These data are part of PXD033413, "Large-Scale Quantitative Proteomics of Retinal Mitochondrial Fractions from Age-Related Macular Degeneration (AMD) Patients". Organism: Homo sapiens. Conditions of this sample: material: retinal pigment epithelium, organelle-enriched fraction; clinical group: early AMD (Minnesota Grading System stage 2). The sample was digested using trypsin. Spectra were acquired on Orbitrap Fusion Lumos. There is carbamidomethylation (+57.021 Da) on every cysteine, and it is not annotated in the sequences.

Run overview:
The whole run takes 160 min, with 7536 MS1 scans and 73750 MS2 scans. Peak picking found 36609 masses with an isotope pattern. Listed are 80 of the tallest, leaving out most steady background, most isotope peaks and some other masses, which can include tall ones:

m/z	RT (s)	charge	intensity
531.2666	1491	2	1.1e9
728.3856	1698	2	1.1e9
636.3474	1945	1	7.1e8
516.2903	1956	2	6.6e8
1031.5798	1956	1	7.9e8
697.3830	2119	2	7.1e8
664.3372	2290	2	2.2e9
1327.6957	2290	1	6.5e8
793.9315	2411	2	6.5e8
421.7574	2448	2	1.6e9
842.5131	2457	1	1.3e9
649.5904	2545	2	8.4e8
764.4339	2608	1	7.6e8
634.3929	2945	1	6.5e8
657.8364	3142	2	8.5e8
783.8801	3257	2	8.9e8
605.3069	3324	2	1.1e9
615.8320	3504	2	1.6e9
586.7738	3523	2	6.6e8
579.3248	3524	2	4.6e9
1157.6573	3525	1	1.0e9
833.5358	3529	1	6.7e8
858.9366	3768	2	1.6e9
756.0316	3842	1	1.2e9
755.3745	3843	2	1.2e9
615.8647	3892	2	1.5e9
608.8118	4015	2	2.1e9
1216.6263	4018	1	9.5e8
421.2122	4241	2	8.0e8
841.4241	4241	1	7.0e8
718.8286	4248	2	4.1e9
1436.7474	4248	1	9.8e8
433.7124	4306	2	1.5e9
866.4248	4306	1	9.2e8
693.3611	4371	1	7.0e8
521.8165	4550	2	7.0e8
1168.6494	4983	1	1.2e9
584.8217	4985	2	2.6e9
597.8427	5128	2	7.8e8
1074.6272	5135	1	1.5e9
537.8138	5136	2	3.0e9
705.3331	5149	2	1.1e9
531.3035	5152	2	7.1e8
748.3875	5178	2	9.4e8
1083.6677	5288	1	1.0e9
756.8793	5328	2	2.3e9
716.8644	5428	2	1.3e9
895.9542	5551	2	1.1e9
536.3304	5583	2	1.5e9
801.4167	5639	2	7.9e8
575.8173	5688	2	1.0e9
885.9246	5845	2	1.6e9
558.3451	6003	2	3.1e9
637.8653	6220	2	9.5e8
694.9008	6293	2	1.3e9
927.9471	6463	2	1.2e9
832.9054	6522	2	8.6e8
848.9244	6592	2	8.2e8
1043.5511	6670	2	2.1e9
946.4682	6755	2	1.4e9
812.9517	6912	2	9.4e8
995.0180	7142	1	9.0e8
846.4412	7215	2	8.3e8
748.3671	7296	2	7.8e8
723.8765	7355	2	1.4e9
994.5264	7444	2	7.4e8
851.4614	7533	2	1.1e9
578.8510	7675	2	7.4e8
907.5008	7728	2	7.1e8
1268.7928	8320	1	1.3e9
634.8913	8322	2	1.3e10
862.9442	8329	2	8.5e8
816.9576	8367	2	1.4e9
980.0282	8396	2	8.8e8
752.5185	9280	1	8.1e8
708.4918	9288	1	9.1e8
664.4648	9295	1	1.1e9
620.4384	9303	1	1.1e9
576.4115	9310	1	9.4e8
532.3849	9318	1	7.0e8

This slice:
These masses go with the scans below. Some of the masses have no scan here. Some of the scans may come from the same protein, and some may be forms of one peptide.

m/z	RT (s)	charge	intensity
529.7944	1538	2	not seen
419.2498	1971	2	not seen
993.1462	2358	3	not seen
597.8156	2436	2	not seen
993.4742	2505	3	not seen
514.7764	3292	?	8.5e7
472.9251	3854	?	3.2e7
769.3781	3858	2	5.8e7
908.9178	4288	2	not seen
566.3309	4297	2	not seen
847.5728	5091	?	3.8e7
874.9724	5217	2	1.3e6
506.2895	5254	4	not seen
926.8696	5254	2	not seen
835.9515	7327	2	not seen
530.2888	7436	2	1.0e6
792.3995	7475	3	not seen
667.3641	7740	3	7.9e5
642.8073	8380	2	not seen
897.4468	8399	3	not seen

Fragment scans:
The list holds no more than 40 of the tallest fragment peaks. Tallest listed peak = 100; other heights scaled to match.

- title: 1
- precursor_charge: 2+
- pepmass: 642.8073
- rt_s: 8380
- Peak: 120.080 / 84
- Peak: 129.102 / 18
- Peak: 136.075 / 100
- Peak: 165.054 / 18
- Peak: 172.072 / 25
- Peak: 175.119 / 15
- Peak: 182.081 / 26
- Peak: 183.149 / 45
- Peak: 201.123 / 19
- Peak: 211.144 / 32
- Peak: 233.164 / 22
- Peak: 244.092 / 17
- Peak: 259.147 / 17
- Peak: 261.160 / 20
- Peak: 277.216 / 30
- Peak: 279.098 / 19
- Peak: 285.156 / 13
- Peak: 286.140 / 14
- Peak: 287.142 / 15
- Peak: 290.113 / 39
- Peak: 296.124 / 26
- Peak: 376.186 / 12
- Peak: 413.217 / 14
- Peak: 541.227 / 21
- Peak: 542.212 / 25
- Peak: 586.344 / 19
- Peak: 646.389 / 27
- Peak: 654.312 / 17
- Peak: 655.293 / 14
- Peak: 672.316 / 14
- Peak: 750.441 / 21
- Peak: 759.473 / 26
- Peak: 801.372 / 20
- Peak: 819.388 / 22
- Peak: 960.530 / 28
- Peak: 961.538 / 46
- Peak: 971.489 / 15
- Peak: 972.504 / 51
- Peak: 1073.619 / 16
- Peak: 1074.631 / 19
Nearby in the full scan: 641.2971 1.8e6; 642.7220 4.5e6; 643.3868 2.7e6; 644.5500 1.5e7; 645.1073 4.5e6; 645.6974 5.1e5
Peptide matches:
- QDSIDLFLGNY, probability 0.99
Source protein: Phosphatidylinositol-3-phosphatase SAC1 (SACM1L, Q9NTJ5)
Marked peaks: 120.08: Imm-F, 136.08: Imm-Y, 172.07: int. GN, 182.08: y1+, 201.12: int. SI, 233.16: int. LF-CO, 244.09: b2+, 261.16: int. LF, 279.10: y2-NH3+, 285.16: int. LGN, 296.12: y2+, 376.19: int. DLF, 541.23: b5-H2O+, 542.21: b5-NH3+, 654.31: b6-H2O+, 655.29: b6-NH3+, 672.32: b6+, 801.37: b7-H2O+, 819.39: b7+, 971.49: b9-H2O+

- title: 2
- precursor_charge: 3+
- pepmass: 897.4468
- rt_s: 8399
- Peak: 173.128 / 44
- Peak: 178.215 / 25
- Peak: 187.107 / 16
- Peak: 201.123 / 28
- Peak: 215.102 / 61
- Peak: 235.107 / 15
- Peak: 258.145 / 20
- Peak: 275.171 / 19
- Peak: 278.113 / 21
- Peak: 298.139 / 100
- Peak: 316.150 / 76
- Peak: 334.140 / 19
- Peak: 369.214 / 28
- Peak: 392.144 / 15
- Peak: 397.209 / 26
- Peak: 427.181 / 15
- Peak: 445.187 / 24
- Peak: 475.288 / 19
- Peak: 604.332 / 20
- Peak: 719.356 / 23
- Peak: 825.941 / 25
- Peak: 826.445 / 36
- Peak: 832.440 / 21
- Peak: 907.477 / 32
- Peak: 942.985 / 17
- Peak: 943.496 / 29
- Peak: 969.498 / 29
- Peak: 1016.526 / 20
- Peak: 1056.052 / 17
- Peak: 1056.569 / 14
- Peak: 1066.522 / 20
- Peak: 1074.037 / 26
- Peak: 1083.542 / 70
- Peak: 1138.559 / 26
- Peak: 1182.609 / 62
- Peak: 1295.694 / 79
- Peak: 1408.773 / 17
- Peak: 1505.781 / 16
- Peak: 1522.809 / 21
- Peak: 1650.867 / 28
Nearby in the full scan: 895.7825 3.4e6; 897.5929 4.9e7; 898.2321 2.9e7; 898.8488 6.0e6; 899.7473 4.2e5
Peptide matches:
- VDTVEDFAYGANILVNHLDESLQK, probability 0.99
Source protein: Lecithin retinol acyltransferase (LRAT, O95237)
Marked peaks: 173.13: int. TV-CO, 187.11: a2+, 201.12: int. TV, 215.10: b2+, 235.11: int. AY, 258.15: y2-NH3+, 275.17: y2+, 298.14: b3-H2O+, 316.15: b3+, 334.14: int. DFA, 392.14: int. EDF, 397.21: b4-H2O+, 475.29: y4+, 604.33: y5+, 719.36: y6+, 825.94: y15++, 826.45: y15++ 13C, 832.44: y7+, 907.48: y16++, 942.99: y17++, 969.50: y8+, 1016.53: y18++, 1066.52: y9-NH3+, 1074.04: y19++, 1083.54: y9+, 1138.56: y20++, 1182.61: y10+, 1295.69: y11+, 1408.77: y12+, 1505.78: y13-NH3+, 1522.81: y13+, 1650.87: y15+

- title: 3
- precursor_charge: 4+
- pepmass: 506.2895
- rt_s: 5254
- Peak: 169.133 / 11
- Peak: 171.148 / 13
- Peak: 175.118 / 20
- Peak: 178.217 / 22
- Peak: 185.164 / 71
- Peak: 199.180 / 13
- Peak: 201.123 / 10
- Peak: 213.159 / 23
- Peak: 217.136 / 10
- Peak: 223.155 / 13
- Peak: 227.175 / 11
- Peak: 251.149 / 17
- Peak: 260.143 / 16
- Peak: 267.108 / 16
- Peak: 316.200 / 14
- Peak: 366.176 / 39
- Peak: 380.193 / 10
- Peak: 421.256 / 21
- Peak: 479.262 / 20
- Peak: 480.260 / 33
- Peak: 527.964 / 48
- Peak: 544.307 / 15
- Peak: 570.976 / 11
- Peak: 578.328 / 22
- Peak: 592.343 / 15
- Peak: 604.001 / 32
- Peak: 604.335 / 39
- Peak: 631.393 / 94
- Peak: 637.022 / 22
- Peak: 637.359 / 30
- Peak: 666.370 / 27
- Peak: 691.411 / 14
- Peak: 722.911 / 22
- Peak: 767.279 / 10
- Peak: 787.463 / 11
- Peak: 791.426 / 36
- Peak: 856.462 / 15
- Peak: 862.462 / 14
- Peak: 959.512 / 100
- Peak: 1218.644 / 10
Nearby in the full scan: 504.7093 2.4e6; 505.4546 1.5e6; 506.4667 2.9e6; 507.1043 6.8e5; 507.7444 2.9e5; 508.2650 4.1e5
Peptide matches:
- IVVEHIIMKPACPLFVR, probability 0.99
Source protein: Transmembrane protein 33 (TMEM33, P57088)
Marked peaks: 175.12: y1+, 185.16: a2+, 199.18: int. II-CO, 213.16: b2+, 223.16: int. HI-CO, 227.18: int. II, 251.15: int. HI, 260.14: int. MK, 267.11: int. EH, 316.20: y5++, 366.18: int. VEH, 380.19: int. EHI, 421.26: y3+, 479.26: int. VEHI, 480.26: y8++, 527.96: y13+++, 544.31: y9++, 570.98: y14+++, 578.33: b5+, 604.00: y15+++, 604.34: y15+++ 13C, 631.39: y5+, 637.02: y16+++, 637.36: y16+++ 13C, 666.37: y11++, 691.41: b6+, 722.91: y12++, 791.43: y6+, 862.46: y7+, 959.51: y8+, 1218.64: y10+

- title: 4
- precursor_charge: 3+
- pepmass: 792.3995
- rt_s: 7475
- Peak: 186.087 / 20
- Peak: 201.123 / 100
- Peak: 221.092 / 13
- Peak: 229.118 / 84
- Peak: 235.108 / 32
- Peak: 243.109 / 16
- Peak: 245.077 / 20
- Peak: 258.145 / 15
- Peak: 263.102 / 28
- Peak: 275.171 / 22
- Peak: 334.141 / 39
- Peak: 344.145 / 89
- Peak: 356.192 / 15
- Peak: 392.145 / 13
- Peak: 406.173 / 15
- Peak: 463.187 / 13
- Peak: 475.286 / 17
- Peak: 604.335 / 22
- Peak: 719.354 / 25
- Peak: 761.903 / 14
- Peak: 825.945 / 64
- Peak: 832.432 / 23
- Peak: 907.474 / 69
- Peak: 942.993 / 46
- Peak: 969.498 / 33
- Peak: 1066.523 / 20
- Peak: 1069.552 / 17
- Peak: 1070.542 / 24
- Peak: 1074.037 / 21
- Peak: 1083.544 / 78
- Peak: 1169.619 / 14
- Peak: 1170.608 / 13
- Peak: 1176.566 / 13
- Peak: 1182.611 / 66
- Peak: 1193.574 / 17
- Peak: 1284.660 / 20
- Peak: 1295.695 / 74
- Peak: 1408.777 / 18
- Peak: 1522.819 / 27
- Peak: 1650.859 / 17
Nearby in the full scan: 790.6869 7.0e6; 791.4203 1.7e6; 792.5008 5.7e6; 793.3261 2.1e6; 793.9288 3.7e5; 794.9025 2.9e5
Against scan 2, the neutral mass is about 315.14 Da lighter. Recurring here: that scan's y10+, y11+, y12+, y13+, y15++, y16++, y17++ and y19++.
Peptide matches:
- VEDFAYGANILVNHLDESLQK, probability 0.99
Source protein: Lecithin retinol acyltransferase (LRAT, O95237)
Marked peaks: 186.09: int. AN, 201.12: a2+, 221.09: int. YG, 229.12: b2+, 235.11: int. AY, 243.11: int. GAN, 245.08: int. ED, 258.15: y2-NH3+, 263.10: int. DF, 275.17: y2+, 334.14: int. DFA, 344.15: b3+, 356.19: int. GANI, 392.15: int. EDF, 406.17: int. YGAN, 475.29: y4+, 604.34: y5+, 719.35: y6+, 825.95: y15++, 832.43: y7+, 907.47: y16++, 942.99: y17++, 969.50: y8+, 1066.52: y9-NH3+, 1074.04: y19++, 1083.54: y9+, 1176.57: b11-NH3+, 1182.61: y10+, 1193.57: b11+, 1295.70: y11+, 1408.78: y12+, 1522.82: y13+

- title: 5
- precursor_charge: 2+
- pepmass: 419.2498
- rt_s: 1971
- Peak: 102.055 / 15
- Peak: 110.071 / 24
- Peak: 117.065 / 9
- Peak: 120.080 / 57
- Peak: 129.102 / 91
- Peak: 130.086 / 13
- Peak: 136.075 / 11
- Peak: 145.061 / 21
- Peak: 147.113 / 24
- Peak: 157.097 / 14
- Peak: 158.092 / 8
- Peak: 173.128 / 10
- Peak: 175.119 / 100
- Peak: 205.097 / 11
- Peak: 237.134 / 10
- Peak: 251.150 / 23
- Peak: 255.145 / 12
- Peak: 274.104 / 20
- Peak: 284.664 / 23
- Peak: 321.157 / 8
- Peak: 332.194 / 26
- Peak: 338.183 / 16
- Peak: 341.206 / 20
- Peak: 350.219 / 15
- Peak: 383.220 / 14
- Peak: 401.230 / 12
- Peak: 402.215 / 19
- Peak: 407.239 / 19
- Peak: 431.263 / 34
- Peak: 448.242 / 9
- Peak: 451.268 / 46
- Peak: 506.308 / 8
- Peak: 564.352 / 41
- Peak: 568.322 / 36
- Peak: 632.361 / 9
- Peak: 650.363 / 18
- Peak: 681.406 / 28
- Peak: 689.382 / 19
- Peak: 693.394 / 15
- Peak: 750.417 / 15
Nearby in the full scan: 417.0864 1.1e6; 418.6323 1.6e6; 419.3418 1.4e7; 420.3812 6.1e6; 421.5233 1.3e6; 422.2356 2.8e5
Peptide matches:
- GVLHVGQK, probability 0.99
Source protein: Phosphatidylinositol-3-phosphatase SAC1 (SACM1L, Q9NTJ5)
Marked peaks: 110.07: Imm-H, 129.10: a2+, 130.09: y1-NH3+, 147.11: y1+, 157.10: b2+, 284.66: y5++, 332.19: y3+, 341.21: y6++, 350.22: int. VLH, 407.24: b4+, 431.26: y4+, 506.31: b5+, 568.32: y5+, 681.41: y6+

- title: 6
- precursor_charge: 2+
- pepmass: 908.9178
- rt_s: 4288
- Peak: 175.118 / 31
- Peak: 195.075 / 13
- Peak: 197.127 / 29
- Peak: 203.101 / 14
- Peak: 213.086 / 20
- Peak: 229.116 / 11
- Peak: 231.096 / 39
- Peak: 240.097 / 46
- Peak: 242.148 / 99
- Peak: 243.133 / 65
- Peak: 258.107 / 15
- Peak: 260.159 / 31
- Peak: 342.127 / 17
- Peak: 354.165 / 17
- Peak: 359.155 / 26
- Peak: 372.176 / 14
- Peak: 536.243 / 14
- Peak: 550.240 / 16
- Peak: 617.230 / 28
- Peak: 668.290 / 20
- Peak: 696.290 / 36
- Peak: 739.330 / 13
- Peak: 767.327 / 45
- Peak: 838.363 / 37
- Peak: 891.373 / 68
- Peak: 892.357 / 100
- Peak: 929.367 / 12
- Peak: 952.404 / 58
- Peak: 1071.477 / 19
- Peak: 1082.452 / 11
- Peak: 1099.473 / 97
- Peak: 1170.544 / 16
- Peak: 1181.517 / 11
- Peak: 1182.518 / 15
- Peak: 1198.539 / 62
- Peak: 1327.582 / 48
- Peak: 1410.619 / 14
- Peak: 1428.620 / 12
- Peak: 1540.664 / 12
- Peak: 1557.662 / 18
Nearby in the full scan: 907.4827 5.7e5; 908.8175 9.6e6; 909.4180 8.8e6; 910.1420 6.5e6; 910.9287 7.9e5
Peptide matches:
- GIDSEGHAANFVETEQI, probability 0.99
Source protein: Phosphatidylinositol-3-phosphatase SAC1 (SACM1L, Q9NTJ5)
Marked peaks: 203.10: int. ET-CO, 213.09: int. ET-H2O, 229.12: int. ID, 231.10: int. ET, 240.10: int. EQ-H2O, 242.15: y2-H2O+, 243.13: y2-NH3+, 258.11: int. EQ, 260.16: y2+, 359.16: int. TEQ, 372.18: y3-NH3+, 550.24: b11++, 696.29: b7+, 739.33: a8+, 767.33: b8+, 838.36: b9+, 952.40: b10+, 1071.48: a11+, 1082.45: b11-NH3+, 1099.47: b11+, 1170.54: a12+, 1181.52: b12-NH3+, 1182.52: b12-NH3+ 13C, 1198.54: b12+, 1327.58: b13+, 1410.62: b14-H2O+, 1428.62: b14+, 1557.66: b15+

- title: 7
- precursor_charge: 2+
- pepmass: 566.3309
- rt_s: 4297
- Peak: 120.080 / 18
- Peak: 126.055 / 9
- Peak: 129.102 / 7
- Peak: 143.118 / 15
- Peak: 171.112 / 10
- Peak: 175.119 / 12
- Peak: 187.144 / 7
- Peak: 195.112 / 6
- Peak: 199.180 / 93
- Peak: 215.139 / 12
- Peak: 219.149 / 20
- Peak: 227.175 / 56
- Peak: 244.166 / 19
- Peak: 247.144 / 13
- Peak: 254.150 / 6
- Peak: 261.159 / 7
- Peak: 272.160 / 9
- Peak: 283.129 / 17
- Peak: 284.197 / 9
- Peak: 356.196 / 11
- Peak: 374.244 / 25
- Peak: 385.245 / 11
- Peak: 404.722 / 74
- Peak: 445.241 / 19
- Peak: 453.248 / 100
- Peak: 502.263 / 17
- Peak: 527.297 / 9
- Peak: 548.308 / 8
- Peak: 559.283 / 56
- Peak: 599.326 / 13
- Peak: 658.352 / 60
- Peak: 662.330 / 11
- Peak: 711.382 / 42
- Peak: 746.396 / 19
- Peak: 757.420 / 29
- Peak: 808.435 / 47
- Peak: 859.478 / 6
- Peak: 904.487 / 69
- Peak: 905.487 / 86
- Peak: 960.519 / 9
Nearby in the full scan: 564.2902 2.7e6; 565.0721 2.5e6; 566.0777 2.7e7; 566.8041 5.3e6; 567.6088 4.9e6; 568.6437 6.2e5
Peptide matches:
- ILPPPSPWPK, probability 0.99
Source protein: ADP-ribosylation factor-binding protein GGA2 (GGA2, Q9UJY4)
Marked peaks: 129.10: y1-H2O+, 195.11: int. PP, 199.18: a2+, 227.18: b2+, 244.17: y2+, 356.20: y6++, 404.72: y7++, 453.25: y8++, 527.30: y4+, 662.33: int. PPPSPW, 711.38: y6+, 808.44: y7+, 905.49: y8+
Probably co-isolated: IIFVVGGPGSGK (2+, m/z 565.83): 374.24: b3+, 445.24: y5+, 502.26: y6+, 559.28: y7+, 658.35: y8+, 757.42: y9+, 904.49: y10+

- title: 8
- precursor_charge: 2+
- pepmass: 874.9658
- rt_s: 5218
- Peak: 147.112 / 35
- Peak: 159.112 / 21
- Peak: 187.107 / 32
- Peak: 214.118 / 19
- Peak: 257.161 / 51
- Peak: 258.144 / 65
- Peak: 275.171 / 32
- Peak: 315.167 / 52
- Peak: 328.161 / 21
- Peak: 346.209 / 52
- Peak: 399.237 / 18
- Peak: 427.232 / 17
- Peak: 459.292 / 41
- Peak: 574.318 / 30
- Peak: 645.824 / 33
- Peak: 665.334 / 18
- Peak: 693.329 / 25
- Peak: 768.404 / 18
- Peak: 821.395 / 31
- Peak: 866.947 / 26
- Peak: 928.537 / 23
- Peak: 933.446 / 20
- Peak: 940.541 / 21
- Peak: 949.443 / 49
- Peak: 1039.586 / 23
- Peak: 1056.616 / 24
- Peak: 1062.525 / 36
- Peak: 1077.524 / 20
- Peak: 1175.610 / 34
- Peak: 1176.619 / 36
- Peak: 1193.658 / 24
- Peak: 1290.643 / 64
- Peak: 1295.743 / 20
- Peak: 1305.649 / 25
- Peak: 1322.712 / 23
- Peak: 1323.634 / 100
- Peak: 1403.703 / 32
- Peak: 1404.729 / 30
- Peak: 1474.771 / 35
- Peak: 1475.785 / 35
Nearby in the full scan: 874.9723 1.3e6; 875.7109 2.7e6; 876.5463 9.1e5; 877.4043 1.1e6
Peptide matches:
- AAAGGVEHQQLLDLAQK, probability 0.99
Source protein: Cytochrome b-c1 complex subunit 1, mitochondrial (UQCRC1, P31930)
Marked peaks: 147.11: y1+, 214.12: b3+, 257.16: y2-H2O+, 258.14: y2-NH3+, 275.17: y2+, 328.16: b5+, 346.21: y3+, 399.24: a6+, 427.23: b6+, 459.29: y4+, 574.32: y5+, 645.82: b13++, 665.33: a8+, 693.33: b8+, 768.40: y14++, 821.40: b9+, 928.54: y8+, 949.44: b10+, 1039.59: y9-NH3+, 1056.62: y9+, 1062.53: b11+, 1175.61: b12+, 1176.62: y10-NH3+, 1193.66: y10+, 1290.64: b13+, 1322.71: y11+, 1403.70: b14+, 1404.73: y12-NH3+, 1474.77: b15+, 1475.79: b15+ 13C

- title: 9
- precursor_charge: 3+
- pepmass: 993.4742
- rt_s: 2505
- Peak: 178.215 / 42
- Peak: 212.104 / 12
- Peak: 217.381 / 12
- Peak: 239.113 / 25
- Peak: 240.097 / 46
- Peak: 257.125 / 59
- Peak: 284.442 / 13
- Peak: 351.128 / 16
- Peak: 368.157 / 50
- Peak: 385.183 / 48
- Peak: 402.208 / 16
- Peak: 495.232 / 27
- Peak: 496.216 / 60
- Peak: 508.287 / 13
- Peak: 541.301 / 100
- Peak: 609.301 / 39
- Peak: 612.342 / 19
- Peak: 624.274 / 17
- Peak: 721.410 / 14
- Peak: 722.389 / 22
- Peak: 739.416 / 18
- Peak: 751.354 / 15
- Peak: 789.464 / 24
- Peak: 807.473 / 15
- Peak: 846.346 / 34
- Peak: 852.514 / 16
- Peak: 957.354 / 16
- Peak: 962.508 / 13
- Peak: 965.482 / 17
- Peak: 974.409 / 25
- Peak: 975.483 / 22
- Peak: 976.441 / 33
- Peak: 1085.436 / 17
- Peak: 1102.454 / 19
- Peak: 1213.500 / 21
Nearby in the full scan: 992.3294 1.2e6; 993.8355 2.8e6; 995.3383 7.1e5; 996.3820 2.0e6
Peptide matches:
- QQQQLLIQQQQQQQQQQTQQN[Deamidated]HMS, probability 0.55
- QQQQLLIQQQQQQQQQQTQQ[Deamidated]NHMS, probability 0.15
- QQQQLLIQQQQQQQQQQTQ[Deamidated]QNHMS, probability 0.10
Source protein: Protein lin-7 homolog A (LIN7A, O14910)
Marked peaks (first sequence): 239.11: b2-H2O+, 240.10: b2-NH3+, 257.13: b2+, 368.16: b3-NH3+, 385.18: b3+, 495.23: b4-H2O+, 496.22: b4-NH3+, 609.30: b5-NH3+, 721.41: b6-H2O+, 722.39: b6-NH3+, 739.42: b6+, 846.35: y7+, 974.41: y8+, 1085.44: y9-NH3+, 1102.45: y9+, 1213.50: y10-NH3+

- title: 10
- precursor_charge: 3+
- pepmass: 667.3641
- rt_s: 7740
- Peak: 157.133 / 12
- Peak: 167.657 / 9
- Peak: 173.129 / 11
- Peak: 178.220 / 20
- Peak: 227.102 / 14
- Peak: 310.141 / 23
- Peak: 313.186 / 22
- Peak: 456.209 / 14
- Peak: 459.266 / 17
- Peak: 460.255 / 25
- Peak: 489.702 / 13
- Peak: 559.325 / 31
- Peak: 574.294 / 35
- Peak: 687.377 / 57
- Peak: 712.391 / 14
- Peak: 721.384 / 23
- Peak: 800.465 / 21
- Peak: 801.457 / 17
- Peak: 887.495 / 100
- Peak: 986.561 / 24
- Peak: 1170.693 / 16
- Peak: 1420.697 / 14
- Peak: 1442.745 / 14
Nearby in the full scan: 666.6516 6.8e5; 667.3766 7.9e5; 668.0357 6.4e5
Peptide matches:
- ALQFVPETQVSLLDNGLR, probability 0.99
Source protein: Cytochrome b-c1 complex subunit 1, mitochondrial (UQCRC1, P31930)
Marked peaks: 157.13: a2+, 227.10: int. PE, 313.19: b3+, 456.21: int. PETQ, 459.27: y4+, 460.26: b4+, 559.33: b5+, 574.29: y5+, 687.38: y6+, 721.38: y13++, 800.47: y7+, 887.50: y8+, 986.56: y9+

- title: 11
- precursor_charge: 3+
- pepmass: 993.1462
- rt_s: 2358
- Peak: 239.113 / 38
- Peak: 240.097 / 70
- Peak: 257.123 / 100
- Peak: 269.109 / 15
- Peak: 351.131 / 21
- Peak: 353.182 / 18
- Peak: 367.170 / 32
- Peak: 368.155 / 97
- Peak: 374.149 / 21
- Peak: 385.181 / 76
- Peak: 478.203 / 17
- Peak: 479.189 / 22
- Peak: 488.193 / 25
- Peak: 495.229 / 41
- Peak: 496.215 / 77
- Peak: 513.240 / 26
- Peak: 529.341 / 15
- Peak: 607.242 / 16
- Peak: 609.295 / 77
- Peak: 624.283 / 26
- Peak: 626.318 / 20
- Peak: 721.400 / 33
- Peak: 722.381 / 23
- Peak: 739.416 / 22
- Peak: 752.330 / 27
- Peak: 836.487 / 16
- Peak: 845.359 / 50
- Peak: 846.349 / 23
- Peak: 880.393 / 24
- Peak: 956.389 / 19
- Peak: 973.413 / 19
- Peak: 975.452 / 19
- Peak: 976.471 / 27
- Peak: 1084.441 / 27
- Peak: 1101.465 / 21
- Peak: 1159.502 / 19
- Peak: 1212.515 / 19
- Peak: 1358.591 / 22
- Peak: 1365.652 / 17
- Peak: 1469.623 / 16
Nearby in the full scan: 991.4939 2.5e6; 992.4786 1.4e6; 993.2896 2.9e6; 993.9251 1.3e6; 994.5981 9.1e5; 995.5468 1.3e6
Peptide matches:
- QQQQLLIQQQQQQQQQQTQQNHMS, probability 0.90
Source protein: Protein lin-7 homolog A (LIN7A, O14910)
Marked peaks: 239.11: b2-H2O+, 240.10: b2-NH3+, 257.12: b2+, 367.17: b3-H2O+, 368.16: b3-NH3+, 374.15: y3+, 385.18: b3+, 478.20: y8-H2O++, 488.19: y4+, 495.23: b4-H2O+, 496.22: b4-NH3+, 513.24: b4+, 609.30: b5-NH3+, 626.32: b5+, 721.40: b6-H2O+, 722.38: b6-NH3+, 739.42: b6+, 845.36: y7+, 956.39: y8-NH3+, 973.41: y8+, 1084.44: y9-NH3+, 1101.47: y9+, 1212.52: y10-NH3+

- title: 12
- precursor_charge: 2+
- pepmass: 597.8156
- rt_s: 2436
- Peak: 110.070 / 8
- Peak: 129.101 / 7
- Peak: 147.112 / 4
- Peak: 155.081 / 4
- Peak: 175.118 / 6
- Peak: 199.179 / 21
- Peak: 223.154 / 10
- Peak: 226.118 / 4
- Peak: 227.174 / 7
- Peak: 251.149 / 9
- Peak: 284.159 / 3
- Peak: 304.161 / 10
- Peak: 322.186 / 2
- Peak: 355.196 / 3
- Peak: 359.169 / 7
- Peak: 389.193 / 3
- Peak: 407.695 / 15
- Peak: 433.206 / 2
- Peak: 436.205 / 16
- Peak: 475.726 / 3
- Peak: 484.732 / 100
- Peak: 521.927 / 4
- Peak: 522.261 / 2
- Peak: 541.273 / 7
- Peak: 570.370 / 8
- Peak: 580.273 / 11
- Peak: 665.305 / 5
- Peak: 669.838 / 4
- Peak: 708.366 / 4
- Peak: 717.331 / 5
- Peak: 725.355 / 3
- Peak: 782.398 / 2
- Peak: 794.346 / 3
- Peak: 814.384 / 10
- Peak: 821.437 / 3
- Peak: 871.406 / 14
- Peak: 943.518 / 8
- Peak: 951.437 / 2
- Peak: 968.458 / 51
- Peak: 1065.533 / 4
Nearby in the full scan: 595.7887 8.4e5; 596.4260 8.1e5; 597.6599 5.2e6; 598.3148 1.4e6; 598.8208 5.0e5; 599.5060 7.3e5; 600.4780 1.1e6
Peptide matches:
- ILPGPHFEER, probability 0.99
Source protein: Vacuolar protein sorting-associated protein 33A (VPS33A, Q96AX1)
Marked peaks: 110.07: Imm-H, 155.08: int. PG, 175.12: y1+, 199.18: a2+, 227.17: b2+, 304.16: y2+, 359.17: y5++, 389.19: int. PGPH, 407.70: y6++, 433.21: y3+, 436.21: y7++, 475.73: y8-H2O++, 484.73: y8++, 541.27: y9++, 580.27: y4+, 665.31: int. PGPHFE, 717.33: y5+, 814.38: y6+, 871.41: y7+, 951.44: y8-NH3+, 968.46: y8+

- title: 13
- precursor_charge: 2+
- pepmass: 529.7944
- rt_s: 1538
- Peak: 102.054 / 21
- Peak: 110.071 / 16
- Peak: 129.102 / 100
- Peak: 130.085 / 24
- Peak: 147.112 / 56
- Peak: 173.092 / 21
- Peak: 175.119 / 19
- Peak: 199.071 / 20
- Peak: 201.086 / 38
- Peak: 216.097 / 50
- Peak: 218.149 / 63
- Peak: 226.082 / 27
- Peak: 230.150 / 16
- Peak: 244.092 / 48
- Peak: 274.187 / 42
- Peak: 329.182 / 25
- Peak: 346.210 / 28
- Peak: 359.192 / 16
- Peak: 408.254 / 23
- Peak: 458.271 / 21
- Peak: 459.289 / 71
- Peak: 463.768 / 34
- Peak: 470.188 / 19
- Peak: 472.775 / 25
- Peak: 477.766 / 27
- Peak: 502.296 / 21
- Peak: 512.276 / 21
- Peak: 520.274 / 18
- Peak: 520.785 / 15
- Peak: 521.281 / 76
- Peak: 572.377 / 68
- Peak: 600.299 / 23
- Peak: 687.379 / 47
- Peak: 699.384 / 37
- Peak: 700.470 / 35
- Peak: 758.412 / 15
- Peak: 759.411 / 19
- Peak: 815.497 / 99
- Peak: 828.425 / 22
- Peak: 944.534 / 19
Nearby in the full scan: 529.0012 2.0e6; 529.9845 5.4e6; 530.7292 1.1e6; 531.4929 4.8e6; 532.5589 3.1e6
Peptide matches:
- NEDKLLQAK, probability 0.99
Source protein: 3-ketodihydrosphingosine reductase (KDSR, Q06136)
Marked peaks: 102.05: Imm-E, 129.10: y1-H2O+, 130.09: y1-NH3+, 147.11: y1+, 216.10: a2+, 218.15: y2+, 226.08: b2-H2O+, 230.15: y4++, 244.09: b2+, 329.18: y3-NH3+, 346.21: y3+, 408.25: y7++, 459.29: y4+, 463.77: y8-H2O++, 470.19: b4-NH3+, 472.78: y8++, 520.79: parent-H2O++, 521.28: parent-NH3++, 572.38: y5+, 600.30: b5+, 700.47: y6+, 815.50: y7+, 944.53: y8+

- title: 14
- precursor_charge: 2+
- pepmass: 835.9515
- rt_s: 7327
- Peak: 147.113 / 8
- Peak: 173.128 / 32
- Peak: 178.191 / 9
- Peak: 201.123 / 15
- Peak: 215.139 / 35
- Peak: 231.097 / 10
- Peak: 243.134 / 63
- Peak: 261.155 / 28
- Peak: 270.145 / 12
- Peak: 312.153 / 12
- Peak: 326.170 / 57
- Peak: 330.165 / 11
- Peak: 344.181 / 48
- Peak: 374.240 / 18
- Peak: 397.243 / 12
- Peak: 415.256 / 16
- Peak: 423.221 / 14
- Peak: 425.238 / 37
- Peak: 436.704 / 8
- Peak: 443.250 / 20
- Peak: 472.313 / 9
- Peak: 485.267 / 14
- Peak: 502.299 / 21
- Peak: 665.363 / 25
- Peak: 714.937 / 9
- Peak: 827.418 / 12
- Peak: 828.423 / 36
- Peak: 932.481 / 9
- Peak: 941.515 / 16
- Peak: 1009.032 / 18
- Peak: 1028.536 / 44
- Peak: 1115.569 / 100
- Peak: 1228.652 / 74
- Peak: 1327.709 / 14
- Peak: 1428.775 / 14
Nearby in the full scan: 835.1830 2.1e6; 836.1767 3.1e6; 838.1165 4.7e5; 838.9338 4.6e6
Peptide matches:
- LETVISSIYYQLNK, probability 0.99
Source protein: Dystrobrevin beta (DTNB, O60941)
Marked peaks: 147.11: y1+, 173.13: int. TV-CO, 201.12: int. TV, 215.14: a2+, 231.10: int. ET, 243.13: b2+, 261.16: y2+, 312.15: int. ETV-H2O, 326.17: b3-H2O+, 330.17: int. ETV, 344.18: b3+, 374.24: y3+, 415.26: a4+, 425.24: b4-H2O+, 443.25: b4+, 485.27: y4-NH3+, 502.30: y4+, 665.36: y5+, 828.42: y6+, 941.52: y7+, 1028.54: y8+, 1115.57: y9+, 1228.65: y10+, 1327.71: y11+, 1428.78: y12+

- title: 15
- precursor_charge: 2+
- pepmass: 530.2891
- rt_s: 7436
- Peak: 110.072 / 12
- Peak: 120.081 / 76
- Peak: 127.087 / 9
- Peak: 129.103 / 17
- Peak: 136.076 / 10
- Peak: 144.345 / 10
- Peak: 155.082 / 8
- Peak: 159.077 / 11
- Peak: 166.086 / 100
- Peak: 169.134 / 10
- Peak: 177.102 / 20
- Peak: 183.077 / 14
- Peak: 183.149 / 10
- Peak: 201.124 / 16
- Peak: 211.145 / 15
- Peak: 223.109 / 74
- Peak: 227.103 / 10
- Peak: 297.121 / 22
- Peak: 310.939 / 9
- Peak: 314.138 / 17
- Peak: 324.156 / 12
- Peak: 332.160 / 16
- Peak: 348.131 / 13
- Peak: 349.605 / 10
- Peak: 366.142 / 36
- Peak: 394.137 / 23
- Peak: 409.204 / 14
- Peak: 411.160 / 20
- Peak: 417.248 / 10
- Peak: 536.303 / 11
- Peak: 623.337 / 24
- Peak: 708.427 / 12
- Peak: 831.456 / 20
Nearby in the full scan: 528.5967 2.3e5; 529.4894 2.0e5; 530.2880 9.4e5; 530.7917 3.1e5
Peptide matches:
- LPVPESITGF, probability 0.99
Source protein: CDGSH iron-sulfur domain-containing protein 2 (CISD2, Q8N5K1)
Marked peaks: 120.08: Imm-F, 159.08: int. TG, 166.09: y1+, 183.15: a2+, 201.12: int. SI, 211.15: b2+, 223.11: y2+, 227.10: int. PE, 314.14: int. PES, 324.16: y3+, 536.30: b5+, 623.34: b6+

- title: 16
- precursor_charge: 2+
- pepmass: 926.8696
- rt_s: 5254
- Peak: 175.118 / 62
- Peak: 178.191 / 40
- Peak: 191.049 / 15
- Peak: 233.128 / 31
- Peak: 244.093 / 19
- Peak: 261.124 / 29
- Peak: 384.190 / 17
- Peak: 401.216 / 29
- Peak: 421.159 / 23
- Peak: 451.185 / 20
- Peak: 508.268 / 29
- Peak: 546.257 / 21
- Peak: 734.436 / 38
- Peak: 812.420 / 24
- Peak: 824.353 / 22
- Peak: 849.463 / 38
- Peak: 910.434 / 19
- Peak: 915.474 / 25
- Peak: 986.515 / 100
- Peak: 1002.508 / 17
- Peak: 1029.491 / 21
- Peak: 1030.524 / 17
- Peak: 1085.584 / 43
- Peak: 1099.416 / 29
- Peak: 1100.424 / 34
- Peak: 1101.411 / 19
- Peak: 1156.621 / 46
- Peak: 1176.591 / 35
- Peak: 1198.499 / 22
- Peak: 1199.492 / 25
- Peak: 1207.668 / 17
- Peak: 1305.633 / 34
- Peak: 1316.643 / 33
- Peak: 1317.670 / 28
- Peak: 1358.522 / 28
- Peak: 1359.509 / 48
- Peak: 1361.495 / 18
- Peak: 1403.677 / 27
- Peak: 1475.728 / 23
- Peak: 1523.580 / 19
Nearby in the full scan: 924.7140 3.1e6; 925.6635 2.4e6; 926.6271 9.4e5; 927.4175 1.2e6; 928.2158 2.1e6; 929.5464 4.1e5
Peptide matches:
- FSPYCVCDYMEPER, probability 0.90
Source protein: Tuberin (TSC2, P49815)
Marked peaks: 175.12: y1+, 384.19: y3-NH3+, 401.22: y3+, 824.35: y6+, 1099.42: y8+, 1100.42: y8+ 13C, 1198.50: y9+, 1199.49: y9+ 13C, 1358.52: y10+

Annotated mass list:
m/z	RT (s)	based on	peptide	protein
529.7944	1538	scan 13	NEDKLLQAK	KDSR
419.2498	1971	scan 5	GVLHVGQK	SACM1L
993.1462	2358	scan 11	QQQQLLIQQQQQQQQQQTQQNHMS	LIN7A
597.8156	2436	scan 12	ILPGPHFEER	VPS33A
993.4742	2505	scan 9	QQQQLLIQQQQQQQQQQTQQN[Deamidated]HMS (site uncertain)	LIN7A
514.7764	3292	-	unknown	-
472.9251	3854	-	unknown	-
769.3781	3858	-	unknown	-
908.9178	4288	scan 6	GIDSEGHAANFVETEQI	SACM1L
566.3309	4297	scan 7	ILPPPSPWPK	GGA2
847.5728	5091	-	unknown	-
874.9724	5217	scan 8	AAAGGVEHQQLLDLAQK	UQCRC1
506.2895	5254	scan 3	IVVEHIIMKPACPLFVR	TMEM33
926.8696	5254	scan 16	FSPYCVCDYMEPER	TSC2
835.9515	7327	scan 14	LETVISSIYYQLNK	DTNB
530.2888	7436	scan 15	LPVPESITGF	CISD2
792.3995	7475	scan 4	VEDFAYGANILVNHLDESLQK	LRAT
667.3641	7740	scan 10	ALQFVPETQVSLLDNGLR	UQCRC1
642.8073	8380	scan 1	QDSIDLFLGNY	SACM1L
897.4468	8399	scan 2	VDTVEDFAYGANILVNHLDESLQK	LRAT

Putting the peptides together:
- Scans 1, 5 and 6: 3 peptides of Phosphatidylinositol-3-phosphatase SAC1 (SACM1L, Q9NTJ5). These scans cover residues 227-243, 416-423 and 492-502 of its 587 residues.
- Scans 2 and 4: 2 peptides of Lecithin retinol acyltransferase (LRAT, O95237). These scans cover residues 110-133 of its 230 residues.
- Scans 8 and 10: 2 peptides of Cytochrome b-c1 complex subunit 1, mitochondrial (UQCRC1, P31930). These scans cover residues 41-58 and 232-248 of its 480 residues.